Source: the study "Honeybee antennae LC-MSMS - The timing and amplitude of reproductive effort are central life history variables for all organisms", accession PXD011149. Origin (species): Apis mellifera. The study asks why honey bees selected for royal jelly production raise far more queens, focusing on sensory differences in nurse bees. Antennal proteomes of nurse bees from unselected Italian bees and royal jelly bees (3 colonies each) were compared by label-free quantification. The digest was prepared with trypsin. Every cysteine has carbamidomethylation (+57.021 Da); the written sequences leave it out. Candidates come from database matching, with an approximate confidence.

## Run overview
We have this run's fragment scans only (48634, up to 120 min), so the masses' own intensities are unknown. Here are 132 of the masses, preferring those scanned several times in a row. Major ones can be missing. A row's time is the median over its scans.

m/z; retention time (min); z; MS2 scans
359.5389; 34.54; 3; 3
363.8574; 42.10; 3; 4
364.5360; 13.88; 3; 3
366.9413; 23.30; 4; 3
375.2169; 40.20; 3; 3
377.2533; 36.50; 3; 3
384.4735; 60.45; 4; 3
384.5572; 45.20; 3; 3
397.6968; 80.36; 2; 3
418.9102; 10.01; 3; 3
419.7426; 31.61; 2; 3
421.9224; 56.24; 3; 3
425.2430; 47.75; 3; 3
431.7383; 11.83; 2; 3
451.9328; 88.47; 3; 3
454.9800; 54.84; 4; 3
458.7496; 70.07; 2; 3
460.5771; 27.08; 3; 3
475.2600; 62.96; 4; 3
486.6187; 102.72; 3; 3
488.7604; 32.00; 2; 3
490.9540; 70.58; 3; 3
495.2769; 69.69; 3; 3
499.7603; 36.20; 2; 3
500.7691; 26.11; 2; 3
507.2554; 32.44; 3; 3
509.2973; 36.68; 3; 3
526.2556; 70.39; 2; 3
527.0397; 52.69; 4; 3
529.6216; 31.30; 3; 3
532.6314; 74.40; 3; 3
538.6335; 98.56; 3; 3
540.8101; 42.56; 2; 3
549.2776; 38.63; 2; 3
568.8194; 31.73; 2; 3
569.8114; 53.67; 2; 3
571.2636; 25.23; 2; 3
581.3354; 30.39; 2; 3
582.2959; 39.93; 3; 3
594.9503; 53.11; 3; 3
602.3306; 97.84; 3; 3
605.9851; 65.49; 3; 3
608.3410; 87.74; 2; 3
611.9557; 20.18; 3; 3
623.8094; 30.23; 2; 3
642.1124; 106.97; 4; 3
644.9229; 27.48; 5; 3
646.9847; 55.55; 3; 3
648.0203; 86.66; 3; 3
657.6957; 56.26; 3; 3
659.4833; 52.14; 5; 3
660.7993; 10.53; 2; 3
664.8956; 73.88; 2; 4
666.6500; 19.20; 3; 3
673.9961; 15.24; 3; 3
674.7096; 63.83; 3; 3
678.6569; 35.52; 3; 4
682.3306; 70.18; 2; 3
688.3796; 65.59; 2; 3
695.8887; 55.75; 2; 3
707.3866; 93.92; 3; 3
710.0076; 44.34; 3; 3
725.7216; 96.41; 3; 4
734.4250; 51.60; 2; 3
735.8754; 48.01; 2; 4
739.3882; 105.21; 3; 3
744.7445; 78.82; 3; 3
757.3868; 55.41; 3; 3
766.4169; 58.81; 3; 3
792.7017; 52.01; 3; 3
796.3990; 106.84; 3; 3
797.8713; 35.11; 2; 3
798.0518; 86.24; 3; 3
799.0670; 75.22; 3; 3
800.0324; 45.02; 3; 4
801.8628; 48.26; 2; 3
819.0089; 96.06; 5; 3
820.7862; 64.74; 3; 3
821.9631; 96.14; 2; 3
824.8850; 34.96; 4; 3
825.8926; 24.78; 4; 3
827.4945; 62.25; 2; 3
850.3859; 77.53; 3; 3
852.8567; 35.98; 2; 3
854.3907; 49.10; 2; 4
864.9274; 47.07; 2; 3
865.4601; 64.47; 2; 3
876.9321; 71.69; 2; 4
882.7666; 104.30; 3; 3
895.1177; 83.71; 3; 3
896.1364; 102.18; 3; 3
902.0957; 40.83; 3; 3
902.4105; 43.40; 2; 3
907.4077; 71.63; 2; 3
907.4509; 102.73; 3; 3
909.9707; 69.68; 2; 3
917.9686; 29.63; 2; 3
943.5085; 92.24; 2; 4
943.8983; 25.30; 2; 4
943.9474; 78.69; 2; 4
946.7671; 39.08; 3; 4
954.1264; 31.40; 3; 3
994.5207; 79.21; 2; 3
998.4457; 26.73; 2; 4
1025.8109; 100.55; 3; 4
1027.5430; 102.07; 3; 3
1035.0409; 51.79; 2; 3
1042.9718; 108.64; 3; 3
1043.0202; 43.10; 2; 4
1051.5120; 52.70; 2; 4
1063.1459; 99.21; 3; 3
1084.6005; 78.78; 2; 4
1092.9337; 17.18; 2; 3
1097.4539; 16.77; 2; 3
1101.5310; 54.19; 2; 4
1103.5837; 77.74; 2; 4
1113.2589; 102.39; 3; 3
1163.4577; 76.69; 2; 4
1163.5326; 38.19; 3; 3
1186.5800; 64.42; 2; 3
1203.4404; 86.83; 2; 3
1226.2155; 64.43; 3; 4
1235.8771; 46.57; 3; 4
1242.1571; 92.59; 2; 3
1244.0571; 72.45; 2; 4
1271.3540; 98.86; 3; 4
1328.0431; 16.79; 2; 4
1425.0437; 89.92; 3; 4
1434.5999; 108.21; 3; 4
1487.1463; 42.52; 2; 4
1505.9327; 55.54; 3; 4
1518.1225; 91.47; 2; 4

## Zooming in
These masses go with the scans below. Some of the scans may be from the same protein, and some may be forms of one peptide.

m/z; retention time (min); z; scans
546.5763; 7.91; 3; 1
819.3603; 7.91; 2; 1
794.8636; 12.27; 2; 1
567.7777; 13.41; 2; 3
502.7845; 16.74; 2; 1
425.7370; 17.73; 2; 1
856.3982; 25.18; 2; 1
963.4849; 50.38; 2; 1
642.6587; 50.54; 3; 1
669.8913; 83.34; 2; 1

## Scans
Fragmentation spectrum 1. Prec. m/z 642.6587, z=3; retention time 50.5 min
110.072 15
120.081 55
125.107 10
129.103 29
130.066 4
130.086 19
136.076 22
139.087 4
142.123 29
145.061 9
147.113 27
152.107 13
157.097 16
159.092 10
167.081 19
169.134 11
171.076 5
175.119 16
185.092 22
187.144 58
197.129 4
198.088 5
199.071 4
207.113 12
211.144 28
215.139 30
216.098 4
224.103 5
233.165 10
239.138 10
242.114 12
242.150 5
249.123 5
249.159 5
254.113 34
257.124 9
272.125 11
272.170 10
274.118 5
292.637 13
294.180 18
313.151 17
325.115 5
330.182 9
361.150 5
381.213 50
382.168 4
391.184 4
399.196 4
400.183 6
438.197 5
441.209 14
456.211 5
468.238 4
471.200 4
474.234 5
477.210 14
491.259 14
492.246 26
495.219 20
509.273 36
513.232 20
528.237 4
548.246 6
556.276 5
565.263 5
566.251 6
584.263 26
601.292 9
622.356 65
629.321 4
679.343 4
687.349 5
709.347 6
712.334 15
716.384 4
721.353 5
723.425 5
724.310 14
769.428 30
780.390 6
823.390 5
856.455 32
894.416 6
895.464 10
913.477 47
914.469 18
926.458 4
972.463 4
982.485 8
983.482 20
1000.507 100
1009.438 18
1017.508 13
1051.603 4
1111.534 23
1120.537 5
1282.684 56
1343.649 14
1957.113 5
Matched peaks: 1000.507 = y(9); 622.356 = y(5); 187.144 = a(2); 120.081 = imm. F; 381.213 = y(3); 913.477 = y(8); 509.273 = y(4); 254.113 = internal PSS-H2O; 856.455 = y(7); 215.139 = b(2); 769.428 = y(6); 129.103 = y(1)-H2O; 147.113 = y(1); 492.246 = y(4)-NH3; 1111.534 = y(10)-NH3; 185.092 = internal PS; 983.482 = y(9)-NH3; 513.232 = internal PSSPSG; 130.086 = y(1)-NH3; 167.081 = internal PS-H2O; 294.180 = y(2); 313.151 = internal PSGA; 157.097 = internal PS-CO; 491.259 = y(4)-H2O; 1343.649 = y(13); 441.209 = internal PSGAQ; 242.114 = internal PSG; 272.125 = internal PSS; 895.464 = y(8)-H2O; 145.061 = internal SG; 257.124 = internal GAQ; 780.390 = b(9)-H2O; 709.347 = b(8)-H2O; 556.276 = y(10)-NH3²⁺; 198.088 = internal QS-H2O; 224.103 = internal PSG-H2O; 456.211 = internal PSSPS; 242.150 = internal LQ; 197.129 = b(2)-H2O; 216.098 = internal QS; 926.458 = b(10); 528.237 = internal PSGAQS
Candidate sequences: {"LTPSSPSGAQSGSFLQSFK": 0.99}

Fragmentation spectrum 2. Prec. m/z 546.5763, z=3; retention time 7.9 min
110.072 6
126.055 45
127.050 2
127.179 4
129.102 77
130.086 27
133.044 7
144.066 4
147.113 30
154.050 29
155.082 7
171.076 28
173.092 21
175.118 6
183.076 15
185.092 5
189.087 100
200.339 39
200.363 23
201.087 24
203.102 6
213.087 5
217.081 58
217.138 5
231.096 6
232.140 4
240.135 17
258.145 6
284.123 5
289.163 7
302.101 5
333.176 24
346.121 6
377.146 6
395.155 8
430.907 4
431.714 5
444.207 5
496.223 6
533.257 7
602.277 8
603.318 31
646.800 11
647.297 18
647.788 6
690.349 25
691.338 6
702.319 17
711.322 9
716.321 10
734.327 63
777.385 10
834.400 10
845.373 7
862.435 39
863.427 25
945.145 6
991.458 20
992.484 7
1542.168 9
Matched peaks: 189.087 = a(2); 129.102 = y(1)-H2O; 734.327 = y(7); 217.081 = b(2); 862.435 = y(8); 147.113 = y(1); 130.086 = y(1)-NH3; 333.176 = y(3); 201.087 = internal EA; 173.092 = internal EA-CO; 991.458 = y(9); 647.297 = y(6); 702.319 = y(13)-H2O²⁺; 183.076 = internal EA-H2O; 646.800 = y(12)²⁺; 716.321 = y(7)-H2O; 711.322 = y(13)²⁺; 602.277 = y(11)-H2O²⁺; 533.257 = y(5); 346.121 = b(3); 203.102 = internal ET-CO; 258.145 = y(2)-H2O; 496.223 = b(9)²⁺; 231.096 = internal ET; 444.207 = y(4)-H2O; 431.714 = y(8)²⁺; 213.087 = internal ET-H2O
Candidate sequences: {"SEEAETEKSNAEGEK": 0.99}

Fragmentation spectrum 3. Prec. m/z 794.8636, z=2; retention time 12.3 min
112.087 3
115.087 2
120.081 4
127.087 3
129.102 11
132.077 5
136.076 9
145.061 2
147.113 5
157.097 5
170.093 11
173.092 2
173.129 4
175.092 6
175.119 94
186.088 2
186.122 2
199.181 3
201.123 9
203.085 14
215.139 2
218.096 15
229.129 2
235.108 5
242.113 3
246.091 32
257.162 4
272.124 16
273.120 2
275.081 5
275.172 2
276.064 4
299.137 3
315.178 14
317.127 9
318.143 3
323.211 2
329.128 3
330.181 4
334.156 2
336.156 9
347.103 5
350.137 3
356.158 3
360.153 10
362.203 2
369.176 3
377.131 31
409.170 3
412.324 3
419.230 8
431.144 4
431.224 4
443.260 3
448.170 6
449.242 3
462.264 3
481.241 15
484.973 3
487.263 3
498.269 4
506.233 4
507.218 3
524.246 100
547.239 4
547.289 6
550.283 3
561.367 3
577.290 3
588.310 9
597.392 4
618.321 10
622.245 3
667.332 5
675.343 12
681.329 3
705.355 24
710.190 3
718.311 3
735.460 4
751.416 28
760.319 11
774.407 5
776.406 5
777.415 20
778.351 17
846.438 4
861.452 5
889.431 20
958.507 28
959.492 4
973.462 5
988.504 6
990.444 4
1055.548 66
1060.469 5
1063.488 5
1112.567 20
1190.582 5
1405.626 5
Matched peaks: 1055.548 = y(13); 958.507 = y(12); 705.355 = y(9); 1112.567 = y(14); 203.085 = b(2); 129.102 = y(1)-H2O; 618.321 = y(8); 317.127 = b(3); 419.230 = y(5); 175.092 = a(2); 547.289 = y(7); 861.452 = y(11); 147.113 = y(1); 431.224 = y(11)²⁺; 186.088 = internal GAG; 186.122 = y(2)-H2O; 362.203 = y(4); 273.120 = internal GGTG
Candidate sequences: {"MANCGPPGVSAGAGGTGK": 0.99}

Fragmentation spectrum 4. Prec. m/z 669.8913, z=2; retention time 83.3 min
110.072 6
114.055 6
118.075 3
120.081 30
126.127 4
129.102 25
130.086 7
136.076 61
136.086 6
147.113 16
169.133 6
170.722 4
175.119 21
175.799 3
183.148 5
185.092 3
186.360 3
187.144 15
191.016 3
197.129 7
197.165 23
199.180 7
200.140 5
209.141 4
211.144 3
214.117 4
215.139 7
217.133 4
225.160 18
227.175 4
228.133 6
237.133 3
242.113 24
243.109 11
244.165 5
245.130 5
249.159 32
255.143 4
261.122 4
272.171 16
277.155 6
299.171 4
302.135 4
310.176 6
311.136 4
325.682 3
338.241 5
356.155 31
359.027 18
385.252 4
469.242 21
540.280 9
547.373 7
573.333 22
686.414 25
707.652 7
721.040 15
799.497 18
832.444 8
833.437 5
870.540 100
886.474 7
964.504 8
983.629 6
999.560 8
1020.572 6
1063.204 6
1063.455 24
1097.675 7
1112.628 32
Matched peaks: 870.540 = y(8); 356.155 = b(3); 686.414 = y(6); 242.113 = b(2); 573.333 = y(5); 469.242 = b(4); 175.119 = y(1); 799.497 = y(7); 272.171 = y(2); 540.280 = b(5); 1097.675 = y(10); 983.629 = y(9); 114.055 = b(1); 214.117 = a(2); 385.252 = y(3); 299.171 = internal NIA; 255.143 = y(2)-NH3
Candidate sequences: {"[+42.0106]-AQNIAILSTIPR": 0.99}

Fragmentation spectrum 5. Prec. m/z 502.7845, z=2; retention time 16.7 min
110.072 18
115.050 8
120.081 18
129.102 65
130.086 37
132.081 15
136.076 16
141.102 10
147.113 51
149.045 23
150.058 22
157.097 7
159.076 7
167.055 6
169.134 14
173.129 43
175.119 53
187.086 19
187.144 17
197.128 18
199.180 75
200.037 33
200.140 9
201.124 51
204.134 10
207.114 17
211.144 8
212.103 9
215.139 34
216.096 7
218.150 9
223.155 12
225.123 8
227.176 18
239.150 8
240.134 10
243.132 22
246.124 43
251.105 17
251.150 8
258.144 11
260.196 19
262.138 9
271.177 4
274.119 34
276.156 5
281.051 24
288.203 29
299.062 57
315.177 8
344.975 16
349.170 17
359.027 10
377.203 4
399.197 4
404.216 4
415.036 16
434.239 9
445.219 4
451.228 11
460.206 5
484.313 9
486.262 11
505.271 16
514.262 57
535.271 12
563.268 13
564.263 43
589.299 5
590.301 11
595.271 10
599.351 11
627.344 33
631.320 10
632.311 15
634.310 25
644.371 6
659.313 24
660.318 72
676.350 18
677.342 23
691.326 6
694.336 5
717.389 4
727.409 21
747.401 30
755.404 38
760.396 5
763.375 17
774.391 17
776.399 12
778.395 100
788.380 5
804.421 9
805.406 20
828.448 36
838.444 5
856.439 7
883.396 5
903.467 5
Matched peaks: 778.395 = y(7); 199.180 = a(2); 660.318 = y(6)-NH3; 129.102 = y(1)-H2O; 147.113 = y(1); 564.263 = y(5); 130.086 = y(1)-NH3; 274.119 = y(5)-NH3²⁺; 677.342 = y(6); 227.176 = b(2); 349.170 = y(3); 262.138 = y(2); 460.206 = y(4)-NH3
Candidate sequences: {"LITLSQSDK": 0.99}

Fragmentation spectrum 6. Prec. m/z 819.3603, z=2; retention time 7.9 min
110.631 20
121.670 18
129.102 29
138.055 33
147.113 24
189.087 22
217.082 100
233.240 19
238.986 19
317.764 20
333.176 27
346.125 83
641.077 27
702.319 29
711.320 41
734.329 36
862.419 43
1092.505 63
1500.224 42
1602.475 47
Same neutral mass as scan 2, at another charge and at about the same time. Recurring here: scan 2's b(2), b(3), y(1), y(3), y(7), y(8) and y(13)²⁺.
Matched peaks: 217.082 = b(2); 346.125 = b(3); 1092.505 = y(10); 862.419 = y(8); 711.320 = y(13)²⁺; 734.329 = y(7); 129.102 = y(1)-H2O; 702.319 = y(13)-H2O²⁺; 333.176 = y(3); 147.113 = y(1); 189.087 = a(2)
Candidate sequences: {"SEEAETEKSNAEGEK": 0.99}

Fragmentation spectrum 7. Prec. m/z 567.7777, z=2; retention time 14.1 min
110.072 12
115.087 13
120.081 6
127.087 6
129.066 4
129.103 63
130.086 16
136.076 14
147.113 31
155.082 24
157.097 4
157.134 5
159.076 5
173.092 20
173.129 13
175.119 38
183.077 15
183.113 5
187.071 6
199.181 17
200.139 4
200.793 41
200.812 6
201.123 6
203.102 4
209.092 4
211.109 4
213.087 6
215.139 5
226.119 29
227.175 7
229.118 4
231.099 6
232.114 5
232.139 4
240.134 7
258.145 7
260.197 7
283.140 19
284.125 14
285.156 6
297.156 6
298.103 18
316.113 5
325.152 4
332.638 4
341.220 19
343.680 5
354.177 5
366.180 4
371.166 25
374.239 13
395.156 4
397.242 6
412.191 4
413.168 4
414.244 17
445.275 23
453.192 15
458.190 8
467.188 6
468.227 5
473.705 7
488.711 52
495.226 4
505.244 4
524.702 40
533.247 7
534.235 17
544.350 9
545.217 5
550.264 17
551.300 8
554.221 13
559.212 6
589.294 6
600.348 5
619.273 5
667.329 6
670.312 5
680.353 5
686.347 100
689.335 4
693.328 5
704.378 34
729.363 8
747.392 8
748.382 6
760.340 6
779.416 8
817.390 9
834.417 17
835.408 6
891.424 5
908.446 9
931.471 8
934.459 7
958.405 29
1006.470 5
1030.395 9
Matched peaks: 129.103 = y(1)-H2O; 704.378 = y(6); 147.113 = y(1); 445.275 = y(4); 173.092 = a(2); 130.086 = y(1)-NH3; 183.077 = b(2)-H2O; 284.125 = b(3)-H2O; 374.239 = y(3); 544.350 = y(5); 260.197 = y(2); 934.459 = y(8); 413.168 = b(4)-H2O
Candidate sequences: {"EATECVANLK": 0.99}
Likely co-fragmented peptide: EKNNPSVPSTIQEEK [z=3] - 258.145 = b(2); 670.312 = b(6); 747.392 = y(6); 834.417 = y(7); 931.471 = y(8)

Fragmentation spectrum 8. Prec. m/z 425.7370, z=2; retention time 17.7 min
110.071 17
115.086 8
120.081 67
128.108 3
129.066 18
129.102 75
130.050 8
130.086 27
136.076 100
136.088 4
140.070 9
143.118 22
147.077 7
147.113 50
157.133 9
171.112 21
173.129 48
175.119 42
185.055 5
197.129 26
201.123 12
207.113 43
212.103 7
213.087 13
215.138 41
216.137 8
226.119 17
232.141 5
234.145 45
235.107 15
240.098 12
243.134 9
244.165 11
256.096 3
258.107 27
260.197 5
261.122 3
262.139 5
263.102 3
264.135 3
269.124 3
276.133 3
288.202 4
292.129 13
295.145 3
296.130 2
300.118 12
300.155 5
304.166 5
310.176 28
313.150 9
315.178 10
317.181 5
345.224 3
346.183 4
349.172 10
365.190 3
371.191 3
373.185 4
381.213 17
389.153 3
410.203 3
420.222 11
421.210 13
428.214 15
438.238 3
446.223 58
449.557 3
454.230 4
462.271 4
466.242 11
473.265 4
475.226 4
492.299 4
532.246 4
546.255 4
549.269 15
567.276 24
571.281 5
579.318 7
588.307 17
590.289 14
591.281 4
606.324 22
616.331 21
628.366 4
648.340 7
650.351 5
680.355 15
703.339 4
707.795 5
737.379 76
Matched peaks: 136.076 = imm. Y; 737.379 = y(6); 129.102 = y(1)-H2O; 147.113 = y(1); 310.176 = y(2); 130.086 = y(1)-NH3; 567.276 = y(4); 143.118 = a(2); 171.112 = b(2); 428.214 = internal GIEQ; 549.269 = y(4)-H2O; 680.355 = y(5); 421.210 = y(3)-NH3; 420.222 = y(3)-H2O; 300.155 = internal GIE; 371.191 = internal IEQ; 438.238 = y(3)
Candidate sequences: {"LGIEQYK": 0.95}

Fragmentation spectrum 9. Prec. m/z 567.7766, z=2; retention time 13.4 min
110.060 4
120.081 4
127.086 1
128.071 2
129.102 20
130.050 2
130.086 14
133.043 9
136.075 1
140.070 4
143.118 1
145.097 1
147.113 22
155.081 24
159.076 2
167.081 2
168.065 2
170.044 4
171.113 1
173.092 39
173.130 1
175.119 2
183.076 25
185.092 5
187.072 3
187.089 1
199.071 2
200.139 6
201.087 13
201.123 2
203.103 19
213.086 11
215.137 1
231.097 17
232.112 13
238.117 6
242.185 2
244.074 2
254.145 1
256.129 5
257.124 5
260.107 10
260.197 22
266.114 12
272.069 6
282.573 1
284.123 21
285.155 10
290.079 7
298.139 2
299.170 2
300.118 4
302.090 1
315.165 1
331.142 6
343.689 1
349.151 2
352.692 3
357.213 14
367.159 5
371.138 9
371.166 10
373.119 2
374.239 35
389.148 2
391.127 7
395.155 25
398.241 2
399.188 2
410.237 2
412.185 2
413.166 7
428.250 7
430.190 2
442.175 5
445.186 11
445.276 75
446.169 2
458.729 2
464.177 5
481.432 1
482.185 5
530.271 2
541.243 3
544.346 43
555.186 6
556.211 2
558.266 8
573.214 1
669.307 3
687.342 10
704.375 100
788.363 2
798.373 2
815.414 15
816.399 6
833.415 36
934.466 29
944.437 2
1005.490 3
The same precursor as scan 7. Recurring here: scan 7's y(1), y(2), y(3), y(4), y(5), y(6) and y(8).
Matched peaks: 704.375 = y(6); 445.276 = y(4); 544.346 = y(5); 173.092 = a(2); 833.415 = y(7); 374.239 = y(3); 934.466 = y(8); 183.076 = b(2)-H2O; 260.197 = y(2); 147.113 = y(1); 284.123 = b(3)-H2O; 129.102 = y(1)-H2O; 203.103 = internal TE-CO; 231.097 = internal TE; 815.414 = y(7)-H2O; 357.213 = y(3)-NH3; 130.086 = y(1)-NH3; 232.112 = internal CV-CO; 201.087 = b(2); 213.086 = internal TE-H2O; 445.186 = internal CVAN; 260.107 = internal CV; 687.342 = y(6)-NH3; 285.155 = internal VAN; 133.043 = imm. C(cam); 371.138 = internal ECV-H2O; 391.127 = internal TEC; 413.166 = b(4)-H2O; 428.250 = y(4)-NH3; 290.079 = internal EC; 331.142 = internal CVA; 272.069 = internal EC-H2O; 352.692 = y(6)²⁺; 299.170 = internal ANL; 458.729 = y(8)-H2O²⁺; 242.185 = y(2)-H2O; 373.119 = internal TEC-H2O; 389.148 = internal ECV; 398.241 = internal VANL; 171.113 = internal VA; 143.118 = internal VA-CO
Candidate sequences: {"EATECVANLK": 0.99}

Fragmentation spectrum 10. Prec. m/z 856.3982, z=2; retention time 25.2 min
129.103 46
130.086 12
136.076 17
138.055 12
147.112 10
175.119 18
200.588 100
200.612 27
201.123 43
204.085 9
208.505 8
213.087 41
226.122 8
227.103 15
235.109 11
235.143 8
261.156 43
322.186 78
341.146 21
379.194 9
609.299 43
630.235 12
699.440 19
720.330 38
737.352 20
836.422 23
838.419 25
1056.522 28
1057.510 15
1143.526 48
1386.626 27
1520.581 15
Matched peaks: 1143.526 = y(10); 129.103 = y(1)-H2O; 261.156 = y(2); 201.123 = a(2); 609.299 = y(5); 213.087 = internal PD; 720.330 = y(6)-NH3; 1056.522 = y(9); 1386.626 = y(12); 836.422 = y(7); 341.146 = internal PDQ; 737.352 = y(6); 136.076 = imm. Y; 130.086 = y(1)-NH3; 147.112 = y(1)
Candidate sequences: {"DIPDQSGYVQGYQNK": 0.98}

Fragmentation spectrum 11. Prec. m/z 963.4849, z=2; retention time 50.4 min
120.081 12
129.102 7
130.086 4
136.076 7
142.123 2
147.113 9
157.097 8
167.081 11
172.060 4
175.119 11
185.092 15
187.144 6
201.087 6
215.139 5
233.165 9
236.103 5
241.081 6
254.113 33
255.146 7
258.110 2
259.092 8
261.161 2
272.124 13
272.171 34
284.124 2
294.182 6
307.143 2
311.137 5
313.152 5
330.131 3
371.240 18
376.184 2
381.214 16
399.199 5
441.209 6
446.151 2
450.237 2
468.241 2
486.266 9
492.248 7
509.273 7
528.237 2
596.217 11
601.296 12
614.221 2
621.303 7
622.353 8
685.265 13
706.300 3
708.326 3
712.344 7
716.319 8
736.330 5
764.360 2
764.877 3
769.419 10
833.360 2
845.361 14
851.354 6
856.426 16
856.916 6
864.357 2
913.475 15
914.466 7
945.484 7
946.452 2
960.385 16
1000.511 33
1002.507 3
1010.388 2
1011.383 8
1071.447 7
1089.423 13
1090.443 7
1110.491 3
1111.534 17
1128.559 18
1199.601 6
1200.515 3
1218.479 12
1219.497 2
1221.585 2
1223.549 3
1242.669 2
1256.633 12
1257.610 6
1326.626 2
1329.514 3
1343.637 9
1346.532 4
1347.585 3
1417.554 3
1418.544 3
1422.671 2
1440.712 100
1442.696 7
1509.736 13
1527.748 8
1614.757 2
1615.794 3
The same neutral mass as scan 1, at another charge and at about the same time. The peaks in common include that scan's y(2), y(3), y(4), y(5), y(6), y(8), y(9) and y(13).
Matched peaks: 1440.712 = y(14); 254.113 = internal PSS-H2O; 1000.511 = y(9); 1128.559 = y(10); 1111.534 = y(10)-NH3; 856.426 = y(17)²⁺; 381.214 = y(3); 913.475 = y(8); 185.092 = internal PS; 1509.736 = y(15)-H2O; 272.124 = internal PSS; 1256.633 = y(12); 120.081 = imm. F; 167.081 = internal PS-H2O; 769.419 = y(6); 147.113 = y(1); 1343.637 = y(13); 233.165 = internal FL-CO; 1527.748 = y(15); 622.353 = y(5); 157.097 = internal PS-CO; 509.273 = y(4); 712.344 = y(14)-NH3²⁺; 129.102 = y(1)-H2O; 492.248 = y(4)-NH3; 294.182 = y(2); 1199.601 = y(11); 187.144 = a(2); 441.209 = internal PSGAQ; 215.139 = b(2); 313.152 = internal PSGA; 130.086 = y(1)-NH3; 261.161 = internal FL; 528.237 = internal PSGAQS; 1614.757 = y(16); 1326.626 = y(13)-NH3; 468.241 = b(5)-H2O
Candidate sequences: {"LTPSSPSGAQSGSFLQSFK": 0.99}

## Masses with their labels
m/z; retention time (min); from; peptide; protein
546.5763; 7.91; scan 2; SEEAETEKSNAEGEK; Tubulin polymerization-promoting protein homolog (A0A7M7GP60)
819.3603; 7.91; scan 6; SEEAETEKSNAEGEK; Tubulin polymerization-promoting protein homolog (A0A7M7GP60)
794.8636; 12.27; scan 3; MANCGPPGVSAGAGGTGK; Tubulin polymerization-promoting protein homolog (A0A7M7GP60)
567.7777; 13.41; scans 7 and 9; EATECVANLK; Tubulin polymerization-promoting protein homolog (A0A7M7GP60)
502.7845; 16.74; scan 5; LITLSQSDK; Tubulin polymerization-promoting protein homolog (A0A7M7GP60)
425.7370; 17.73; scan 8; LGIEQYK; Tubulin polymerization-promoting protein homolog (A0A7M7GP60)
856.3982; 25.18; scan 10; DIPDQSGYVQGYQNK; Tubulin polymerization-promoting protein homolog (A0A7M7GP60)
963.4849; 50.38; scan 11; LTPSSPSGAQSGSFLQSFK; Tubulin polymerization-promoting protein homolog (A0A7M7GP60)
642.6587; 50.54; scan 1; LTPSSPSGAQSGSFLQSFK; Tubulin polymerization-promoting protein homolog (A0A7M7GP60)
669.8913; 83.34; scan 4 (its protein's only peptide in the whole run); [+42.0106]-AQNIAILSTIPR; Uncharacterized protein LOC725056 isoform X1 (A0A7M7MTI8) (rests on one peptide)

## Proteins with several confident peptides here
- Scans 1, 2, 3, 5, 6, 7, 8, 9, 10 and 11: 7 peptides of Tubulin polymerization-promoting protein homolog (LOC411570, A0A7M7GP60). These scans cover residues 20-34, 48-57, 66-84, 98-106, 136-142, 163-180 and 216-230 of its 236 residues.